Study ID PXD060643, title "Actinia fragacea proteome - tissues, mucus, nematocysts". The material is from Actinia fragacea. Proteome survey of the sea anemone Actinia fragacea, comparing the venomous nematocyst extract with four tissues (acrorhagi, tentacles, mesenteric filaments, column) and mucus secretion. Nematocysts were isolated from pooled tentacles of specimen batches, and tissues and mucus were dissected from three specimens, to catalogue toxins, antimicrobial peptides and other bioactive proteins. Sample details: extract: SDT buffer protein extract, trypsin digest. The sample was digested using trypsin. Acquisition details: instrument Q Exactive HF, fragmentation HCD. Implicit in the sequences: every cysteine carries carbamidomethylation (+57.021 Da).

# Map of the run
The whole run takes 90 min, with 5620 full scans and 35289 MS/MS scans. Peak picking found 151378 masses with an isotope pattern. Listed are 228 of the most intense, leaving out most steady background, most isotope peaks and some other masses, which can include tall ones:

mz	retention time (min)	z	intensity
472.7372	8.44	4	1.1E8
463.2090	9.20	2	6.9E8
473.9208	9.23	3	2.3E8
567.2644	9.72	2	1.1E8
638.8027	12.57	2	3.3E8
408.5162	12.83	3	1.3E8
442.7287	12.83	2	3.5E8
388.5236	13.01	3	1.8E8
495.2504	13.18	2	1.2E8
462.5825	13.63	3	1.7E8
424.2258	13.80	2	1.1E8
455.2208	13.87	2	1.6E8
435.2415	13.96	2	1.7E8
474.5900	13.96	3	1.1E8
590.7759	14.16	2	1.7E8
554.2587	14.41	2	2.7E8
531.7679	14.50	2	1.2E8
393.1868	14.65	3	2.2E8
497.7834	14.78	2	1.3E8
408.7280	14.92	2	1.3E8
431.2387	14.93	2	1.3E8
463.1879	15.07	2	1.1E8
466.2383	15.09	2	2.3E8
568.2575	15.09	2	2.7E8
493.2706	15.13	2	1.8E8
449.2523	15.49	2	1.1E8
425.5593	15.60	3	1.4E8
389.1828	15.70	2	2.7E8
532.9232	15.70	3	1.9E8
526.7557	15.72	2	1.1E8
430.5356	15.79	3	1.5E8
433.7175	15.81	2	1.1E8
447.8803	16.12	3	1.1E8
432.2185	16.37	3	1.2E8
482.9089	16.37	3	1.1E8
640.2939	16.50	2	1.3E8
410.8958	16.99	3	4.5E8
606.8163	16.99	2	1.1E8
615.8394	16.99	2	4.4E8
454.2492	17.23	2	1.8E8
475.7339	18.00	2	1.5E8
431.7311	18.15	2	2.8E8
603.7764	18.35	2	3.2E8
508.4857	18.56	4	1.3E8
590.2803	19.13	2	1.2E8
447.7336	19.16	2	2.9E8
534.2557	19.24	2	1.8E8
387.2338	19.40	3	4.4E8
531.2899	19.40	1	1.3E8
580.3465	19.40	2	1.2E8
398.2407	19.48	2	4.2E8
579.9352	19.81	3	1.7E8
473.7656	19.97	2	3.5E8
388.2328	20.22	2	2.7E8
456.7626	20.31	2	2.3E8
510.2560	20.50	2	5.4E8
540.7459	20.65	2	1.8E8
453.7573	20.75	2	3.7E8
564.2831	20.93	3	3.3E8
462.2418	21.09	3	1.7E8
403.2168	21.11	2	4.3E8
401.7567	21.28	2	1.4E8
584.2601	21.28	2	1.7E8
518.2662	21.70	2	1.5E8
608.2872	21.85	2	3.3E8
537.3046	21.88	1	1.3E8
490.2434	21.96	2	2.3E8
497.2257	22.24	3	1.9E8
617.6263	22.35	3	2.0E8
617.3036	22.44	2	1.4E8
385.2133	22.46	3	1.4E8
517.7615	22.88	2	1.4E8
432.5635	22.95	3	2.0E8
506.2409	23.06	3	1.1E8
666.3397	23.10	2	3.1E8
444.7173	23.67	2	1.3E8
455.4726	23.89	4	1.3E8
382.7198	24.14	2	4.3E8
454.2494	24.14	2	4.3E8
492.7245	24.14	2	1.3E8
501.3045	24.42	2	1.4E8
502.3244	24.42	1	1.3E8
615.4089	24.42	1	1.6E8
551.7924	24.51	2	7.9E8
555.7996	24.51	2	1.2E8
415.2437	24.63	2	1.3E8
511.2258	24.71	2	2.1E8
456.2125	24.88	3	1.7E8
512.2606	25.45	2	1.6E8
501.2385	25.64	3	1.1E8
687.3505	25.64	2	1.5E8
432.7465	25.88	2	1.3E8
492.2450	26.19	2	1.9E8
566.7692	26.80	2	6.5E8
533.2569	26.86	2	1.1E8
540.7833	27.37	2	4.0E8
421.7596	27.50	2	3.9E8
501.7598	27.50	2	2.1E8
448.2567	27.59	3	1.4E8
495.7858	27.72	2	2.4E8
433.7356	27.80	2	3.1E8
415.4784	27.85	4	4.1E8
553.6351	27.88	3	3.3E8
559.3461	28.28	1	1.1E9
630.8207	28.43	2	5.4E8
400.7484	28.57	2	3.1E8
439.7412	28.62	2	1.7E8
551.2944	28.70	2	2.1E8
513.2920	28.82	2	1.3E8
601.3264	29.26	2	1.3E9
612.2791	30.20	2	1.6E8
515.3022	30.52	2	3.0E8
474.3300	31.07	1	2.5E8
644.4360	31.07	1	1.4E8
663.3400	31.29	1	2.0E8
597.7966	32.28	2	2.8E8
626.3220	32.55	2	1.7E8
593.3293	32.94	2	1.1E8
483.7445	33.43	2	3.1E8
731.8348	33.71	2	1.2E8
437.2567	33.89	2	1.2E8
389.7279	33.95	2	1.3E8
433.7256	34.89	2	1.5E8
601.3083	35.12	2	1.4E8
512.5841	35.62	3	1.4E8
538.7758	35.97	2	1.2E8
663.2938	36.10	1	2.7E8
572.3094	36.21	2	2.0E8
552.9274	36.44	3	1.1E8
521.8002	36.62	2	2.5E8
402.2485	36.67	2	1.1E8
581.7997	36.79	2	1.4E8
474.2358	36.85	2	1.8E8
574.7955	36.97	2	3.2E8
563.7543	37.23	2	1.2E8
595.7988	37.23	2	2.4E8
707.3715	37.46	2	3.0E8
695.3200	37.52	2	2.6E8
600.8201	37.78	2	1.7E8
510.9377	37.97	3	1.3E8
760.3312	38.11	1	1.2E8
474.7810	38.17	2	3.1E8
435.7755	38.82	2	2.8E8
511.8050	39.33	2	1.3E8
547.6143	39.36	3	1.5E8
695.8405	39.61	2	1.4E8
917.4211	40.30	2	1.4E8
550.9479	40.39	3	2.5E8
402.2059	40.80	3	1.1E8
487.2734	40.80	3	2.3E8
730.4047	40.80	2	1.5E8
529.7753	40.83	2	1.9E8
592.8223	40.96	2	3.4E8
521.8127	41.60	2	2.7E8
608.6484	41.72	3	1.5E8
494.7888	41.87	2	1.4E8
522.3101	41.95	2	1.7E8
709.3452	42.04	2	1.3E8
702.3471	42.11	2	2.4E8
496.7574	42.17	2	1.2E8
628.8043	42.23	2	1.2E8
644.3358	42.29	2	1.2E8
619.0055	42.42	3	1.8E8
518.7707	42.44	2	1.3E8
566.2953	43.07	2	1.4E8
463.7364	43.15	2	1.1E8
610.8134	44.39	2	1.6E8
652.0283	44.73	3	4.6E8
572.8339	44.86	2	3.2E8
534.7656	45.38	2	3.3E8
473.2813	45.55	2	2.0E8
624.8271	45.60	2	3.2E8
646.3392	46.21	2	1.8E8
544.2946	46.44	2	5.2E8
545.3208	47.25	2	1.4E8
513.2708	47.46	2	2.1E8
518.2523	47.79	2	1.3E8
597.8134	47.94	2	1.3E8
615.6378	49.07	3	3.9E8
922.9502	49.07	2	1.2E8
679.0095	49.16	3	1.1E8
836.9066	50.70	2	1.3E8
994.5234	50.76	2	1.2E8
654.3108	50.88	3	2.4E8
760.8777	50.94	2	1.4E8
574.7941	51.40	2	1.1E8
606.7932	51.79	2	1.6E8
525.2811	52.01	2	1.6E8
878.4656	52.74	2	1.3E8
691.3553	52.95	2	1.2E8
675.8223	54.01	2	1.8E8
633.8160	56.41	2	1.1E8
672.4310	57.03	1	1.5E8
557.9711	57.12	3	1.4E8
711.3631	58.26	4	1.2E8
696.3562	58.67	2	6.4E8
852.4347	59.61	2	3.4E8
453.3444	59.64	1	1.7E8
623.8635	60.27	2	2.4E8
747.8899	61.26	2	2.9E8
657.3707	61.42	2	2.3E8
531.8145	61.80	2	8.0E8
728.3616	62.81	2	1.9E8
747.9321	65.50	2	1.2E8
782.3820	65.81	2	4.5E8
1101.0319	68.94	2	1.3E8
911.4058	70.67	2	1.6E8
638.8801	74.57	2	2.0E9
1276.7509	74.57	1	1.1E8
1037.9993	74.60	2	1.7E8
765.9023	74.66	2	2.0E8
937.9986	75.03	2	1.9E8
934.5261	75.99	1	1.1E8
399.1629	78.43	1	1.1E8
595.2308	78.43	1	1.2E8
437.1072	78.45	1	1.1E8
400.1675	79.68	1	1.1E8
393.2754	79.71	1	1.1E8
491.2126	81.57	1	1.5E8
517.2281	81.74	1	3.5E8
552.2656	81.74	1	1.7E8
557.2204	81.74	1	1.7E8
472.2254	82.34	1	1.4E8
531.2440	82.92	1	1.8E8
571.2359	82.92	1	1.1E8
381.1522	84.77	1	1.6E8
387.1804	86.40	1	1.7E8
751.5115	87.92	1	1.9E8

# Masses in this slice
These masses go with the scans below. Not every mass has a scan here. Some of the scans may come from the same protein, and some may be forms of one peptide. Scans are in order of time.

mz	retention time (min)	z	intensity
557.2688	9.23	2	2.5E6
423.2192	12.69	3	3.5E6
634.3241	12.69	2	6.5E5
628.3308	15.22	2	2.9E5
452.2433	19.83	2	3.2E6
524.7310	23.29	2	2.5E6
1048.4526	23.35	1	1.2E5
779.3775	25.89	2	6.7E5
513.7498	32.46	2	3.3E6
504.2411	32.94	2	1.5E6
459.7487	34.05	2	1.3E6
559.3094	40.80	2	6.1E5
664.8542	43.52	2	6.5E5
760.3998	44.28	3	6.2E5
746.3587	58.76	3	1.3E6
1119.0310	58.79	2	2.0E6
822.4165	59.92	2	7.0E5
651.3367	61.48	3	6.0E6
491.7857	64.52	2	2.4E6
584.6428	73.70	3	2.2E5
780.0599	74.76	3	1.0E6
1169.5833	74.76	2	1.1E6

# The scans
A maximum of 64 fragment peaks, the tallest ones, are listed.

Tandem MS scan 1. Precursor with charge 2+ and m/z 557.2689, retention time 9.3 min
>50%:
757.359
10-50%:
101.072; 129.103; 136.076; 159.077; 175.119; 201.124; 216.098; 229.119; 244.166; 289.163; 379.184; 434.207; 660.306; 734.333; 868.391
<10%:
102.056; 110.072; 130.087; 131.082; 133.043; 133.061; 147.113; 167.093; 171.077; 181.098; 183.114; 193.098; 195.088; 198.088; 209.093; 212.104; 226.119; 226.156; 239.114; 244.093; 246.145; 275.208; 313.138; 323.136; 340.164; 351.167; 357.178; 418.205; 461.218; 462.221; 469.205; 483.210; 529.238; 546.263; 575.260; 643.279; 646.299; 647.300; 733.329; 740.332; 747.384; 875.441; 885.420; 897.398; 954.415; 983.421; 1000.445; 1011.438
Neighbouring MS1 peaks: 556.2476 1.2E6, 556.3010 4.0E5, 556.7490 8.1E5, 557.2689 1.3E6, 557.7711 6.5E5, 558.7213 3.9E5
What it could be: {"LDQPNQENR": 0.99}
Source protein: Dystrophin-like (LOC116295253, A0A6P8HTY3, Actinia tenebrosa)
Ions assigned: 175.119 -> y1, 289.163 -> y2, 418.205 -> y3, 546.263 -> y4, 660.306 -> y5, 757.359 -> y6, 379.184 -> y6 2+, 885.420 -> y7, 1000.445 -> y8, 229.119 -> b2, 357.178 -> b3, 529.238 -> y4-NH3, 643.279 -> y5-NH3, 740.332 -> y6-NH3, 868.391 -> y7-NH3, 434.207 -> y7-H2O 2+, 983.421 -> y8-NH3, 201.124 -> a2, 212.104 -> internal PN, 216.098 -> internal DQ-CO, 226.119 -> internal QP, 244.093 -> internal DQ, 340.164 -> internal QPN, 469.205 -> internal PNQE, 101.072 -> Q immonium, 102.056 -> E immonium

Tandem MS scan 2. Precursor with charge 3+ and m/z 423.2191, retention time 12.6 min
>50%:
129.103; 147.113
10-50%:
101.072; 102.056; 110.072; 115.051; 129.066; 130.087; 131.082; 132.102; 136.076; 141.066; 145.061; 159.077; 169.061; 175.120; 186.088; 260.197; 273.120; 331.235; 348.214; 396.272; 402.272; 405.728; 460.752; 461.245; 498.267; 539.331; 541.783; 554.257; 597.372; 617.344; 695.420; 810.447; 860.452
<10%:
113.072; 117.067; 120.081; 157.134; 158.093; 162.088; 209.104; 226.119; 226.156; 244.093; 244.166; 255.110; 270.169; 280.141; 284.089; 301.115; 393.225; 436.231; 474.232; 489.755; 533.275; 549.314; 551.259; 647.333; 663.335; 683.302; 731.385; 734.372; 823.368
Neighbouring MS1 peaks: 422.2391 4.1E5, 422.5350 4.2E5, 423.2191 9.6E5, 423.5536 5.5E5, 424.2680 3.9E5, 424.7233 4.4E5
What it could be: {"GGASGQDGVHAALK": 0.99}
Source protein: Transgelin (LOC116290234, A0A6P8HBT5, Actinia tenebrosa)
Ions assigned: 147.113 -> y1, 260.197 -> y2, 331.235 -> y3, 402.272 -> y4, 539.331 -> y5, 270.169 -> y5 2+, 695.420 -> y7, 348.214 -> y7 2+, 810.447 -> y8, 405.728 -> y8 2+, 498.267 -> y10 2+, 541.783 -> y11 2+, 115.051 -> b2, 186.088 -> b3, 273.120 -> b4, 129.103 -> y1-H2O, 130.087 -> y1-NH3, 460.752 -> y9-H2O 2+, 461.245 -> y9-NH3 2+, 489.755 -> y10-NH3 2+, 533.275 -> y11-NH3 2+, 255.110 -> b4-H2O, 158.093 -> a3, 117.067 -> internal SG-CO, 129.066 -> internal GA, 131.082 -> internal AS-CO, 141.066 -> internal AS-H2O, 145.061 -> internal SG, 159.077 -> internal AS, 209.104 -> internal HA, 244.093 -> internal QD, 280.141 -> internal HAA, 301.115 -> internal GQD, 393.225 -> internal HAAL, 101.072 -> Q immonium, 110.072 -> H immonium

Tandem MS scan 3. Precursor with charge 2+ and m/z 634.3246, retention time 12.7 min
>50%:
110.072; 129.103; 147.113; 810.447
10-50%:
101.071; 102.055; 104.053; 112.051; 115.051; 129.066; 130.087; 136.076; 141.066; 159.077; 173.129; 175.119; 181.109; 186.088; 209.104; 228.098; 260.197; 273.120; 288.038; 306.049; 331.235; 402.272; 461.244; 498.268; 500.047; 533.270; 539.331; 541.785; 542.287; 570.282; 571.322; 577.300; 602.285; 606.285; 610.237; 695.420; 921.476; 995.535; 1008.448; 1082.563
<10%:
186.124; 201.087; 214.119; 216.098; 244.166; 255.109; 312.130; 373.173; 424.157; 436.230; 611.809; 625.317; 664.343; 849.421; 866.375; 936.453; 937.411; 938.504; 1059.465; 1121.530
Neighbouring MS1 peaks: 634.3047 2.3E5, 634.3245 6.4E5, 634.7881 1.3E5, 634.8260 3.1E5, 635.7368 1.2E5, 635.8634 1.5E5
Same neutral mass as scan 2, in a different charge state and at about the same time. Shared peaks include that scan's y2, y3, y4, y5, y7, y8, y10 2+ and y11 2+.
What it could be: {"GGASGQDGVHAALK": 0.99}
Source protein: Transgelin (LOC116290234, A0A6P8HBT5, Actinia tenebrosa)
Ions assigned: 147.113 -> y1, 260.197 -> y2, 331.235 -> y3, 402.272 -> y4, 539.331 -> y5, 695.420 -> y7, 810.447 -> y8, 938.504 -> y9, 995.535 -> y10, 498.268 -> y10 2+, 1082.563 -> y11, 541.785 -> y11 2+, 577.300 -> y12 2+, 115.051 -> b2, 186.088 -> b3, 273.120 -> b4, 866.375 -> b10, 937.411 -> b11, 1008.448 -> b12, 1121.530 -> b13, 129.103 -> y1-H2O, 130.087 -> y1-NH3, 921.476 -> y9-NH3, 461.244 -> y9-NH3 2+, 533.270 -> y11-NH3 2+, 255.109 -> b4-H2O, 312.130 -> b5-H2O, 625.317 -> p-H2O 2+, 129.066 -> internal GA, 141.066 -> internal AS-H2O, 159.077 -> internal AS, 181.109 -> internal HA-CO, 209.104 -> internal HA, 216.098 -> internal GAS, 101.071 -> Q immonium, 110.072 -> H immonium, 542.287 -> y11 2+ isotope

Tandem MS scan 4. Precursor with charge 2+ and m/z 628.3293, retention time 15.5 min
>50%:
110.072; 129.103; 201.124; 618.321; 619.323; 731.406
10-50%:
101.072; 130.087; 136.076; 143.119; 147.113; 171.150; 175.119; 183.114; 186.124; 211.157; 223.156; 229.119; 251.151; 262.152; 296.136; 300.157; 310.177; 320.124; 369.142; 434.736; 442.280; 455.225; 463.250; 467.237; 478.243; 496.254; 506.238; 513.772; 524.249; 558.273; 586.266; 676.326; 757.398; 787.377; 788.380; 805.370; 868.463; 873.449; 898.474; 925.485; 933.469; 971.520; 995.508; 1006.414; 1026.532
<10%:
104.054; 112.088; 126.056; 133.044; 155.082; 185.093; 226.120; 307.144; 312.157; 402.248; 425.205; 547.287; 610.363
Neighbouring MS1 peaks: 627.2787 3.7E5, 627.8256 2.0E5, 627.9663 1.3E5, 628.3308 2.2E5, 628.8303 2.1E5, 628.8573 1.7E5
What it could be: {"EVTGHLSEVQR with an M+1 precursor": 0.99}
Source protein: Dystrophin-like (LOC116295253, A0A6P8HTY3, Actinia tenebrosa)
Ions assigned: 175.119 -> y1, 402.248 -> y3, 618.321 -> y5, 731.406 -> y6, 868.463 -> y7, 434.736 -> y7 2+, 925.485 -> y8, 463.250 -> y8 2+, 1026.532 -> y9, 513.772 -> y9 2+, 229.119 -> b2, 524.249 -> b5, 312.157 -> b3-H2O, 506.238 -> b5-H2O, 201.124 -> a2, 496.254 -> a5, 296.136 -> internal TGH, 101.072 -> Q immonium, 110.072 -> H immonium, 112.088 -> R-NH3 immonium, 619.323 -> y5 isotope

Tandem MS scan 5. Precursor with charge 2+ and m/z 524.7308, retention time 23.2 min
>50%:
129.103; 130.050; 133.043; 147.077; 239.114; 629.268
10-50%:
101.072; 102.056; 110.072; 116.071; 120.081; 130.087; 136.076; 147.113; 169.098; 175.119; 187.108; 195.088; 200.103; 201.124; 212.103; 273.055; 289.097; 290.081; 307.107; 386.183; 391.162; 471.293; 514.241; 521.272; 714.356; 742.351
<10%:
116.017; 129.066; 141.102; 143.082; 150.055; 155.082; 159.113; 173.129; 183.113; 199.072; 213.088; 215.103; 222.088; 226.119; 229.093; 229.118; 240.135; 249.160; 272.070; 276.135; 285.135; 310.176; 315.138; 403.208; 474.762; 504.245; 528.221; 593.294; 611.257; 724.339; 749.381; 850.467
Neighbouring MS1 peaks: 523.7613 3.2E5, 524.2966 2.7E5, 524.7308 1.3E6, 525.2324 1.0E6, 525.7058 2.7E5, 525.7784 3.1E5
What it could be: {"KEM[Oxidation]VHTCQ": 0.90}
Source protein: Protein Wnt (LOC116306330, A0A6P8IXT0, Actinia tenebrosa)
Ions assigned: 147.077 -> y1, 307.107 -> y2, 504.245 -> b4, 742.351 -> b6, 129.066 -> y1-H2O, 130.050 -> y1-NH3, 289.097 -> y2-H2O, 290.081 -> y2-NH3, 240.135 -> b2-H2O, 724.339 -> b6-H2O, 714.356 -> a6, 101.072 -> Q immonium, 102.056 -> E immonium, 110.072 -> H immonium, 133.043 -> C(cam) immonium

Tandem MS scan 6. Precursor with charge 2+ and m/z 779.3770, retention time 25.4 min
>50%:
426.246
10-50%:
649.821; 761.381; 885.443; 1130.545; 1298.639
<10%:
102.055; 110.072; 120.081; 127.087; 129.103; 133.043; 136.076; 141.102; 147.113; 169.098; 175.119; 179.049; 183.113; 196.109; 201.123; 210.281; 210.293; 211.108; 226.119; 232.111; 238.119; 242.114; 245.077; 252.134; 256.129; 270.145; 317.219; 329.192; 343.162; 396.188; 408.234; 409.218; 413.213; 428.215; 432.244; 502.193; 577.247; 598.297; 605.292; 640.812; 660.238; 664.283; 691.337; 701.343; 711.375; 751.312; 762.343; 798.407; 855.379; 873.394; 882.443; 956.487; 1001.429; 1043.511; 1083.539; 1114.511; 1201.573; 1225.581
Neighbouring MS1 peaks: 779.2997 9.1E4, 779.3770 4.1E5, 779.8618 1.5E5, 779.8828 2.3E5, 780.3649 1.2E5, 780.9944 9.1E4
What it could be: {"GTTPASSASSLGDPPGR": 0.99}
Source protein: Dystrophin-like (LOC116295253, A0A6P8HTY3, Actinia tenebrosa)
Ions assigned: 175.119 -> y1, 329.192 -> y3, 426.246 -> y4, 598.297 -> y6, 711.375 -> y7, 798.407 -> y8, 885.443 -> y9, 956.487 -> y10, 1043.511 -> y11, 1130.545 -> y12, 1201.573 -> y13, 1298.639 -> y14, 649.821 -> y14 2+, 428.215 -> b5, 408.234 -> y4-H2O, 409.218 -> y4-NH3, 640.812 -> y14-H2O 2+, 691.337 -> y15-H2O 2+, 242.114 -> b3-H2O, 1114.511 -> b13-H2O, 141.102 -> internal PA-CO, 169.098 -> internal PA, 183.113 -> internal SL-H2O, 201.123 -> internal SL, 238.119 -> internal PAS-H2O, 252.134 -> internal PPG, 256.129 -> internal PAS, 270.145 -> internal TPA, 343.162 -> internal PASS

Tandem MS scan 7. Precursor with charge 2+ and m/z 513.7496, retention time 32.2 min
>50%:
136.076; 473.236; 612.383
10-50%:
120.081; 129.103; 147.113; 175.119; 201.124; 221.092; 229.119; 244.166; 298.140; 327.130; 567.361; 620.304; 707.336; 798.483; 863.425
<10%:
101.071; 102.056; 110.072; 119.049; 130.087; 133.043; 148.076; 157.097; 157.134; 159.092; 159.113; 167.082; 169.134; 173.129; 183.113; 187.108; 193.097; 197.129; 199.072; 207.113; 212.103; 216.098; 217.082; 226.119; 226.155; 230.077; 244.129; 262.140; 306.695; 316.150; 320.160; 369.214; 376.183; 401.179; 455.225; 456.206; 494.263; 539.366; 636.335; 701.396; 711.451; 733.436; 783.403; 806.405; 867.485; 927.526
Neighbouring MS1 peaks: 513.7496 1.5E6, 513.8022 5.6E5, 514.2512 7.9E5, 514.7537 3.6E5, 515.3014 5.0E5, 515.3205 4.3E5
What it could be: {"YGVSFPNDK": 0.99}
Source protein: threonine--tRNA ligase (LOC116290783, A0A6P8HM74, Actinia tenebrosa)
Ions assigned: 147.113 -> y1, 262.140 -> y2, 376.183 -> y3, 473.236 -> y4, 620.304 -> y5, 707.336 -> y6, 806.405 -> y7, 863.425 -> y8, 221.092 -> b2, 320.160 -> b3, 129.103 -> y1-H2O, 130.087 -> y1-NH3, 244.129 -> y2-H2O, 455.225 -> y4-H2O, 456.206 -> y4-NH3, 193.097 -> a2, 157.097 -> internal GV, 159.113 -> internal VS-CO, 187.108 -> internal VS, 212.103 -> internal PN, 230.077 -> internal ND, 327.130 -> internal PND, 120.081 -> F immonium, 136.076 -> Y immonium

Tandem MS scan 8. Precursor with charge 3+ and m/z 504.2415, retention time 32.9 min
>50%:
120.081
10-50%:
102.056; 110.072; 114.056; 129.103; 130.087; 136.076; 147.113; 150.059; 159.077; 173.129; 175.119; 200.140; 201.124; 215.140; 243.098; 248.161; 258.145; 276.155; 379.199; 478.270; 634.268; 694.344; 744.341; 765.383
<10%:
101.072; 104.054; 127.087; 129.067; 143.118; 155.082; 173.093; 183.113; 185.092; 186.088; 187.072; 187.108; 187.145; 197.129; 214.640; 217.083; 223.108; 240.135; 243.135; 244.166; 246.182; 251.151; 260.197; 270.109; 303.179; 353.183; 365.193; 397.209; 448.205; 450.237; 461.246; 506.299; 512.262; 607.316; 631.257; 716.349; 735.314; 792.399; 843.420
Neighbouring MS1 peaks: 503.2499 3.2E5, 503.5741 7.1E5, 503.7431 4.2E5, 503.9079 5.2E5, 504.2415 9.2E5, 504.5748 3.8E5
What it could be: {"FNLHYVTGEGDEK with an M+2 precursor": 0.99}
Source protein: threonine--tRNA ligase (LOC116290783, A0A6P8HM74, Actinia tenebrosa)
Ions assigned: 147.113 -> y1, 276.155 -> y2, 448.205 -> y4, 634.268 -> y6, 735.314 -> y7, 512.262 -> b4, 129.103 -> y1-H2O, 130.087 -> y1-NH3, 258.145 -> y2-H2O, 365.193 -> internal NLH, 102.056 -> E immonium, 110.072 -> H immonium, 120.081 -> F immonium, 136.076 -> Y immonium

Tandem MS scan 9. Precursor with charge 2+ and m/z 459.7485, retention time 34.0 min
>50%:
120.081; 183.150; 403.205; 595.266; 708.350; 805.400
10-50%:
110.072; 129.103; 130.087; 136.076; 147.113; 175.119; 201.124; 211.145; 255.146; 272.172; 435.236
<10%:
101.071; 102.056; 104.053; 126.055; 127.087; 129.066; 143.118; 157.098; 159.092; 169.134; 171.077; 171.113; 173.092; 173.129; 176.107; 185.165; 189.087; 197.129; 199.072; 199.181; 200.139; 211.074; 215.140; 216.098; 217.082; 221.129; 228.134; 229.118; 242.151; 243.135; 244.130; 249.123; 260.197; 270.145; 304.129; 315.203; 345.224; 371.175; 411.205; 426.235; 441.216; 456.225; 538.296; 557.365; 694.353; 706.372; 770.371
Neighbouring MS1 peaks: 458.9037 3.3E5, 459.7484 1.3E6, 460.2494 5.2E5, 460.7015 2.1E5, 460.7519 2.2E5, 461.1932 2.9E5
What it could be: {"LPLCYPR": 0.99}
Source protein: Uncharacterized protein LOC116296753 (LOC116296753, A0A6P8I7L9, Actinia tenebrosa)
Ions assigned: 175.119 -> y1, 272.172 -> y2, 435.236 -> y3, 595.266 -> y4, 708.350 -> y5, 805.400 -> y6, 403.205 -> y6 2+, 211.145 -> b2, 255.146 -> y2-NH3, 183.150 -> a2, 371.175 -> internal PLC, 136.076 -> Y immonium

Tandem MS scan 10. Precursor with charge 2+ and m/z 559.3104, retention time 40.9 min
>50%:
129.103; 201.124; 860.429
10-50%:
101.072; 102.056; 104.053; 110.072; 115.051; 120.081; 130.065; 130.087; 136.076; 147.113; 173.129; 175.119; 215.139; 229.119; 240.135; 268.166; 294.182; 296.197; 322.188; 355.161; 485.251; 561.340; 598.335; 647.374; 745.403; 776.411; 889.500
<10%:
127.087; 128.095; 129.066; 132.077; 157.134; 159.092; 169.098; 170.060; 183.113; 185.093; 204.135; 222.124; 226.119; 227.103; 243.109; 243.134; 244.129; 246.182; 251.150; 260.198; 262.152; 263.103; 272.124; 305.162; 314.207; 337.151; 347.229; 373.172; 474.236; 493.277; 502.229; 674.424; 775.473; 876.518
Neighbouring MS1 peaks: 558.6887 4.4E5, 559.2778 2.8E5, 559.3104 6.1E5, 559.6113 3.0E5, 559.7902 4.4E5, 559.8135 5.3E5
What it could be: {"DLLETQASLK": 0.99}
Source protein: Dystrophin-like (LOC116295253, A0A6P8HTY3, Actinia tenebrosa)
Ions assigned: 147.113 -> y1, 260.198 -> y2, 347.229 -> y3, 647.374 -> y6, 776.411 -> y7, 889.500 -> y8, 229.119 -> b2, 129.103 -> y1-H2O, 130.087 -> y1-NH3, 493.277 -> y9-NH3 2+, 201.124 -> a2, 314.207 -> a3, 101.072 -> Q immonium, 102.056 -> E immonium

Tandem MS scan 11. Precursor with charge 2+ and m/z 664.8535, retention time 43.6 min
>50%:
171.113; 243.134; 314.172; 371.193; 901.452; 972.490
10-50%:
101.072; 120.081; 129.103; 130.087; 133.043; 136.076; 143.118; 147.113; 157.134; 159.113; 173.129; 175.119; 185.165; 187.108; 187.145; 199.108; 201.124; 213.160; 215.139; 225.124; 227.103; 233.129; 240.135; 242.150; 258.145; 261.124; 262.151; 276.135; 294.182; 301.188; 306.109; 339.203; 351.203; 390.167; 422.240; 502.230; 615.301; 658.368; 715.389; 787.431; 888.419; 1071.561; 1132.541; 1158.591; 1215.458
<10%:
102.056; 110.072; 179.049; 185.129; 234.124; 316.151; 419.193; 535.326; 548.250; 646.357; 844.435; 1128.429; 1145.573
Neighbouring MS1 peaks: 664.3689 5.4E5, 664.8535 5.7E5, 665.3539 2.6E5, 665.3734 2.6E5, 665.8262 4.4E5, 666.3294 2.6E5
What it could be: {"AVSVAGEGPWISR": 0.99}
Source protein: Hemicentin-1-like (LOC116300001, A0A6P8IBE3, Actinia tenebrosa)
Ions assigned: 175.119 -> y1, 262.151 -> y2, 658.368 -> y5, 715.389 -> y6, 844.435 -> y7, 901.452 -> y8, 972.490 -> y9, 1071.561 -> y10, 1158.591 -> y11, 171.113 -> b2, 258.145 -> b3, 240.135 -> b3-H2O, 339.203 -> b4-H2O, 143.118 -> a2, 102.056 -> E immonium

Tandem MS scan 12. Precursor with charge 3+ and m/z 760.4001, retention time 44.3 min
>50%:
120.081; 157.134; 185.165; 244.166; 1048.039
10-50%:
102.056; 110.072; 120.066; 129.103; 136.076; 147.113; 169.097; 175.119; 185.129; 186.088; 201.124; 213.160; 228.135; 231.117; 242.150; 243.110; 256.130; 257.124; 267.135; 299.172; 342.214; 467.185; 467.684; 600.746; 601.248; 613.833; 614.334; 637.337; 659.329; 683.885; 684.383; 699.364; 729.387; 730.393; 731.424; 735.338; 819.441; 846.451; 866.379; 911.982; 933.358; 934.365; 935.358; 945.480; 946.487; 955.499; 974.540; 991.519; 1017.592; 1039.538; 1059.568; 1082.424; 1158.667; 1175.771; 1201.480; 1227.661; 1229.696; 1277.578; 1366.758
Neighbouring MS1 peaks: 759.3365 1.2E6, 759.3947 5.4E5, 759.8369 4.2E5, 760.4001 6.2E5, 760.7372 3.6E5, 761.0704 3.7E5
What it could be: {"ALGGASGQDGVHAALKDGIILCR": 0.90}
Source protein: Transgelin (LOC116290234, A0A6P8HBT5, Actinia tenebrosa)
Ions assigned: 175.119 -> y1, 731.424 -> y6, 846.451 -> y7, 974.540 -> y8, 1158.667 -> y10, 1229.696 -> y11, 1366.758 -> y12, 683.885 -> y12 2+, 819.441 -> y15 2+, 911.982 -> y17 2+, 955.499 -> y18 2+, 1048.039 -> y21 2+, 185.129 -> b2, 242.150 -> b3, 299.172 -> b4, 946.487 -> y18-H2O 2+, 157.134 -> a2, 186.088 -> internal GGA, 228.135 -> internal LGG, 110.072 -> H immonium, 684.383 -> y12 2+ isotope

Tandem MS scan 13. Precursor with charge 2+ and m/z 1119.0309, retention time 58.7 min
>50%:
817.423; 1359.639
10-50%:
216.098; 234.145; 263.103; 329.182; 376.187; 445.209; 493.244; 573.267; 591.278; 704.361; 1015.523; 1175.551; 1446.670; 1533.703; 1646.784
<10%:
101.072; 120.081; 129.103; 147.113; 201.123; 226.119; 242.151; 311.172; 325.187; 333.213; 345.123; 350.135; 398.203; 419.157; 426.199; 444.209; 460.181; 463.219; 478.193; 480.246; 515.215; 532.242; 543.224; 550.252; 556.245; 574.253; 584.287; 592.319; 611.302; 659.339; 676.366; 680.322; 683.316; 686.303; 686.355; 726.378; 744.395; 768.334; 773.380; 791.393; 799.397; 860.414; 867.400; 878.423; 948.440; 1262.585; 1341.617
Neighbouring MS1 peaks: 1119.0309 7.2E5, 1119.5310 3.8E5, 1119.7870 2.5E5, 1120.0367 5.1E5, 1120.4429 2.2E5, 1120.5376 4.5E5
What it could be: {"FDISQLSSPSCPTPQVCVSK": 0.99}
Source protein: Choline transporter-like protein (LOC116308009, A0A6P8J2K5, Actinia tenebrosa)
Ions assigned: 147.113 -> y1, 234.145 -> y2, 333.213 -> y3, 493.244 -> y4, 817.423 -> y7, 1015.523 -> y9, 1175.551 -> y10, 1262.585 -> y11, 1359.639 -> y12, 680.322 -> y12 2+, 1446.670 -> y13, 1533.703 -> y14, 1646.784 -> y15, 263.103 -> b2, 376.187 -> b3, 463.219 -> b4, 591.278 -> b5, 704.361 -> b6, 791.393 -> b7, 878.423 -> b8, 129.103 -> y1-H2O, 1341.617 -> y12-H2O, 445.209 -> b4-H2O, 573.267 -> b5-H2O, 574.253 -> b5-NH3, 686.355 -> b6-H2O, 773.380 -> b7-H2O, 860.414 -> b8-H2O, 676.366 -> a6, 201.123 -> internal IS, 216.098 -> internal SQ, 226.119 -> internal PQ, 242.151 -> internal QL, 311.172 -> internal ISQ-H2O, 325.187 -> internal PQV, 329.182 -> internal ISQ, 345.123 -> internal PSC, 444.209 -> internal DISQ, 543.224 -> internal PSCPT, 584.287 -> internal PQVCV, 683.316 -> internal PTPQVC, 101.072 -> Q immonium, 120.081 -> F immonium

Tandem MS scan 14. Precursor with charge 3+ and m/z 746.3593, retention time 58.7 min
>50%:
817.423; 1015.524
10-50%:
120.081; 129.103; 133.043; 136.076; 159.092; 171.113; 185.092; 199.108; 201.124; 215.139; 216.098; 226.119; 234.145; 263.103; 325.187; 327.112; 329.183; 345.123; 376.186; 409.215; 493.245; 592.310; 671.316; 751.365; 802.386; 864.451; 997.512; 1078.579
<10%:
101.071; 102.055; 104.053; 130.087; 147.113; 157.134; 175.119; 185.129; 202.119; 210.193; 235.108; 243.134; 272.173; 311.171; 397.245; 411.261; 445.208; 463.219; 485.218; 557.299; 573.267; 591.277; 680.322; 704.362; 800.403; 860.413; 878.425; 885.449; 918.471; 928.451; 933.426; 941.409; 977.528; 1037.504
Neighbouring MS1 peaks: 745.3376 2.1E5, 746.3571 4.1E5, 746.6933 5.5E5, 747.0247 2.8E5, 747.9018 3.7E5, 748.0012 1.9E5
The same neutral mass as scan 13, at another charge and at about the same time. Shared peaks include scan 13's b6, b8, y1, y2, y4, y7, y9 and y12 2+.
What it could be: {"FDISQLSSPSCPTPQVCVSK": 0.99}
Source protein: Choline transporter-like protein (LOC116308009, A0A6P8J2K5, Actinia tenebrosa)
Ions assigned: 147.113 -> y1, 234.145 -> y2, 493.245 -> y4, 592.310 -> y5, 817.423 -> y7, 409.215 -> y7 2+, 918.471 -> y8, 1015.524 -> y9, 680.322 -> y12 2+, 263.103 -> b2, 376.186 -> b3, 463.219 -> b4, 591.277 -> b5, 704.362 -> b6, 878.425 -> b8, 129.103 -> y1-H2O, 130.087 -> y1-NH3, 800.403 -> y7-NH3, 997.512 -> y9-H2O, 671.316 -> y12-H2O 2+, 445.208 -> b4-H2O, 573.267 -> b5-H2O, 860.413 -> b8-H2O, 235.108 -> a2, 171.113 -> internal PT-CO, 185.092 -> internal SP, 199.108 -> internal PT, 201.124 -> internal IS, 216.098 -> internal SQ, 226.119 -> internal PQ, 311.171 -> internal ISQ-H2O, 325.187 -> internal PQV, 327.112 -> internal PSC-H2O, 329.183 -> internal ISQ, 345.123 -> internal PSC, 485.218 -> internal PQVC, 101.071 -> Q immonium, 120.081 -> F immonium, 133.043 -> C(cam) immonium

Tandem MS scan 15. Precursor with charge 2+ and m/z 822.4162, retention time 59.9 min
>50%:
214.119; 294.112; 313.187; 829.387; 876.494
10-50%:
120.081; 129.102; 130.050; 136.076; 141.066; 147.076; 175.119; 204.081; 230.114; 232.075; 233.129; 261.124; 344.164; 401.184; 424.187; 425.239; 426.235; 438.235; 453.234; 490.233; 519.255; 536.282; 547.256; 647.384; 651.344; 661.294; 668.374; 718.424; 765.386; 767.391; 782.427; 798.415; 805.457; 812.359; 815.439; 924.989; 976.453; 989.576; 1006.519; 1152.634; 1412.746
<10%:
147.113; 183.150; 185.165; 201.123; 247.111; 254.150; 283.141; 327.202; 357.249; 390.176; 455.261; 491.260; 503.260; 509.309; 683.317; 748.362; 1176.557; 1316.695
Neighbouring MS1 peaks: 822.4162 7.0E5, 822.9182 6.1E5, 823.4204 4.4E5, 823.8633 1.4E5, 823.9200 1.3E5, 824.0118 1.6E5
What it could be: {"CAPYYLASAPVLYR": 0.99}
Source protein: Choline transporter-like protein (LOC116308009, A0A6P8J2K5, Actinia tenebrosa)
Ions assigned: 175.119 -> y1, 647.384 -> y5, 718.424 -> y6, 805.457 -> y7, 876.494 -> y8, 989.576 -> y9, 1152.634 -> y10, 1412.746 -> y12, 232.075 -> b2, 204.081 -> a2, 230.114 -> internal ASA, 424.187 -> internal PYY, 136.076 -> Y immonium

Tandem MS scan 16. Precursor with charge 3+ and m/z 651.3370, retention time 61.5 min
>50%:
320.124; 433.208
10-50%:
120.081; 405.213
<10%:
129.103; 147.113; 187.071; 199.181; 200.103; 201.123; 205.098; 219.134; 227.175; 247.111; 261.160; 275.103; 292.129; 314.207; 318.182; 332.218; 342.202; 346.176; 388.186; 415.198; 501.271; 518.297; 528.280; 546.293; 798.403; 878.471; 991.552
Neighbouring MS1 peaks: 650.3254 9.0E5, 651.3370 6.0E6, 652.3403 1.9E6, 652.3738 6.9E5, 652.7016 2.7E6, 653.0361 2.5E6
What it could be: no confident match

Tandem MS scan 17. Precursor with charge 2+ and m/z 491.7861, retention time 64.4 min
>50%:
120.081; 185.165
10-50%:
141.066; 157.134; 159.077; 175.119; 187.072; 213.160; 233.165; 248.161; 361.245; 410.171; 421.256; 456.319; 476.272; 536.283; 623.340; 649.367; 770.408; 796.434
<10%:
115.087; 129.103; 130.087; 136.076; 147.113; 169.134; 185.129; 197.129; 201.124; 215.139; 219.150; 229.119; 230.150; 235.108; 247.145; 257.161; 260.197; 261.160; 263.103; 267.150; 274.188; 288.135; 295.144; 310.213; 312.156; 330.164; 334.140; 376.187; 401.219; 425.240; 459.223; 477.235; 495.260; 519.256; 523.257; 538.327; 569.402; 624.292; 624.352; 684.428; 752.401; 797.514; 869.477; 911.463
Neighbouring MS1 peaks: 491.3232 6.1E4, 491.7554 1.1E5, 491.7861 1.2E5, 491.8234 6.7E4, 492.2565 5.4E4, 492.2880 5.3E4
What it could be: {"LVFFDLTK": 0.99}
Source protein: Choline transporter-like protein (LOC116308009, A0A6P8J2K5, Actinia tenebrosa)
Ions assigned: 147.113 -> y1, 248.161 -> y2, 361.245 -> y3, 476.272 -> y4, 623.340 -> y5, 770.408 -> y6, 869.477 -> y7, 213.160 -> b2, 129.103 -> y1-H2O, 130.087 -> y1-NH3, 230.150 -> y2-H2O, 752.401 -> y6-H2O, 185.165 -> a2, 197.129 -> internal LT-H2O, 201.124 -> internal DL-CO, 215.139 -> internal LT, 219.150 -> internal VF-CO, 229.119 -> internal DL, 235.108 -> internal FD-CO, 247.145 -> internal VF, 263.103 -> internal FD, 267.150 -> internal FF-CO, 295.144 -> internal FF, 312.156 -> internal DLT-H2O, 330.164 -> internal DLT, 376.187 -> internal FDL, 410.171 -> internal FFD, 477.235 -> internal FDLT, 523.257 -> internal FFDL, 120.081 -> F immonium

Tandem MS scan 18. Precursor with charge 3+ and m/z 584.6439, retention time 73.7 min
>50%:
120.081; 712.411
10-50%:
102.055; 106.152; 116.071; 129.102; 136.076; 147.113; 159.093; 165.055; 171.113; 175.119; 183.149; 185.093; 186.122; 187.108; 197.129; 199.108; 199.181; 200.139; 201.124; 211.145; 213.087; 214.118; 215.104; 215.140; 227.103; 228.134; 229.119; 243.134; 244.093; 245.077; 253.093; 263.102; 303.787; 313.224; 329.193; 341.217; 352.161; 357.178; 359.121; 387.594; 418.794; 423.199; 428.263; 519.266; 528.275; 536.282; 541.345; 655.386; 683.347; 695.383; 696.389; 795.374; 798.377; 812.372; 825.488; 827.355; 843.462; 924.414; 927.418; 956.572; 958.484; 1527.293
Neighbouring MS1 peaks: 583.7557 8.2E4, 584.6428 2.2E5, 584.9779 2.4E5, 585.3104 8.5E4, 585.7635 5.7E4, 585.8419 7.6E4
What it could be: {"DHVAIFDELGNLVGPR": 0.99}
Source protein: Uncharacterized protein LOC116291235 (LOC116291235, A0A6P8HNI1, Actinia tenebrosa)
Ions assigned: 175.119 -> y1, 329.193 -> y3, 428.263 -> y4, 541.345 -> y5, 655.386 -> y6, 712.411 -> y7, 825.488 -> y8, 253.093 -> b2, 352.161 -> b3, 423.199 -> b4, 536.282 -> b5, 683.347 -> b6, 798.377 -> b7, 927.418 -> b8, 695.383 -> y7-NH3, 102.055 -> E immonium, 120.081 -> F immonium

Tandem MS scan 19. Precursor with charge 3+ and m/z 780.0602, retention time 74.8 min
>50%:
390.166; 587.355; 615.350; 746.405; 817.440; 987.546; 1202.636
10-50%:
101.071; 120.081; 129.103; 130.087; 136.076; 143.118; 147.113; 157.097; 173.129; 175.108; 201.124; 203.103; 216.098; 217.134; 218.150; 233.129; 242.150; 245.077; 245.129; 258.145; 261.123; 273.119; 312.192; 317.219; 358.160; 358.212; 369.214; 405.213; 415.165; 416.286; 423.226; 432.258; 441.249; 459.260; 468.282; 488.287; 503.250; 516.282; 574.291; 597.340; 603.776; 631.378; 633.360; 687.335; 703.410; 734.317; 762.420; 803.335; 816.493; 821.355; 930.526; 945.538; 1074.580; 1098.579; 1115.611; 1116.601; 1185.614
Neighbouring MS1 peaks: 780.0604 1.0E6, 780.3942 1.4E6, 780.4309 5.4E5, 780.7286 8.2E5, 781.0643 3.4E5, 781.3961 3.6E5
What it could be: {"TTPYEIACSISQGLADNTVVAK": 0.99}
Source protein: threonine--tRNA ligase (LOC116290783, A0A6P8HM74, Actinia tenebrosa)
Ions assigned: 147.113 -> y1, 218.150 -> y2, 317.219 -> y3, 416.286 -> y4, 631.378 -> y6, 746.405 -> y7, 817.440 -> y8, 930.526 -> y9, 987.546 -> y10, 1115.611 -> y11, 1202.636 -> y12, 203.103 -> b2, 129.103 -> y1-H2O, 130.087 -> y1-NH3, 201.124 -> y2-NH3, 1098.579 -> y11-NH3, 1185.614 -> y12-NH3, 687.335 -> b6-H2O, 175.108 -> a2, 242.150 -> internal GLA, 273.119 -> internal SQG, 390.166 -> internal PYE, 503.250 -> internal PYEI, 574.291 -> internal PYEIA, 734.317 -> internal PYEIAC, 101.071 -> Q immonium, 136.076 -> Y immonium

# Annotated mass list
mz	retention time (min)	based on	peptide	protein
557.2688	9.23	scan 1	LDQPNQENR	Dystrophin-like (A0A6P8HTY3)
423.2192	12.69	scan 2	GGASGQDGVHAALK	Transgelin (A0A6P8HBT5)
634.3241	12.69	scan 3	GGASGQDGVHAALK	Transgelin (A0A6P8HBT5)
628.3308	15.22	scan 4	EVTGHLSEVQR with an M+1 precursor	Dystrophin-like (A0A6P8HTY3)
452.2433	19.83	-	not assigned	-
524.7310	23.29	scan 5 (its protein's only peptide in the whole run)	KEM[Oxidation]VHTCQ	Protein Wnt (A0A6P8IXT0) (rests on one peptide)
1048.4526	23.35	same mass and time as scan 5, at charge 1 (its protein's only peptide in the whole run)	KEM[Oxidation]VHTCQ	Protein Wnt (A0A6P8IXT0) (rests on one peptide)
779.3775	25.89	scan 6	GTTPASSASSLGDPPGR	Dystrophin-like (A0A6P8HTY3)
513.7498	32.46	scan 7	YGVSFPNDK	threonine--tRNA ligase (A0A6P8HM74)
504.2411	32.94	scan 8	FNLHYVTGEGDEK with an M+2 precursor	threonine--tRNA ligase (A0A6P8HM74)
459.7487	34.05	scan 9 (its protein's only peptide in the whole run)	LPLCYPR	Uncharacterized protein LOC116296753 (A0A6P8I7L9) (rests on one peptide)
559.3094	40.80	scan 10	DLLETQASLK	Dystrophin-like (A0A6P8HTY3)
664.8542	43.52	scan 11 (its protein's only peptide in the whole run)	AVSVAGEGPWISR	Hemicentin-1-like (A0A6P8IBE3) (rests on one peptide)
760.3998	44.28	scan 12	ALGGASGQDGVHAALKDGIILCR	Transgelin (A0A6P8HBT5)
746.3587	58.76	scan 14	FDISQLSSPSCPTPQVCVSK	Choline transporter-like protein (A0A6P8J2K5)
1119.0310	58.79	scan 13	FDISQLSSPSCPTPQVCVSK	Choline transporter-like protein (A0A6P8J2K5)
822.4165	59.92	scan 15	CAPYYLASAPVLYR	Choline transporter-like protein (A0A6P8J2K5)
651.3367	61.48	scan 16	not assigned	-
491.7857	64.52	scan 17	LVFFDLTK	Choline transporter-like protein (A0A6P8J2K5)
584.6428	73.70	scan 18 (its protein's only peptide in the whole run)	DHVAIFDELGNLVGPR	Uncharacterized protein LOC116291235 (A0A6P8HNI1) (rests on one peptide)
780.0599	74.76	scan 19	TTPYEIACSISQGLADNTVVAK	threonine--tRNA ligase (A0A6P8HM74)
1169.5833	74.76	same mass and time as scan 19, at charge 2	TTPYEIACSISQGLADNTVVAK	threonine--tRNA ligase (A0A6P8HM74)

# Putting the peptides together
- Scans 1, 4, 6 and 10: 4 peptides of Dystrophin-like (LOC116295253, A0A6P8HTY3, Actinia tenebrosa). These scans cover residues 1633-1643, 2554-2563, 3768-3776 and 3784-3800 of its 3862 residues.
- Scans 2, 3 and 12: 2 peptides of Transgelin (LOC116290234, A0A6P8HBT5, Actinia tenebrosa). These scans cover residues 42-64 of its 195 residues.
- Scans 7, 8 and 19: 3 peptides of threonine--tRNA ligase (LOC116290783, A0A6P8HM74, Actinia tenebrosa). These scans cover residues 128-149, 326-334 and 599-611 of its 751 residues.
- Scans 13, 14, 15 and 17: 3 peptides of Choline transporter-like protein (LOC116308009, A0A6P8J2K5, Actinia tenebrosa). These scans cover residues 94-101, 105-124 and 164-177 of its 716 residues.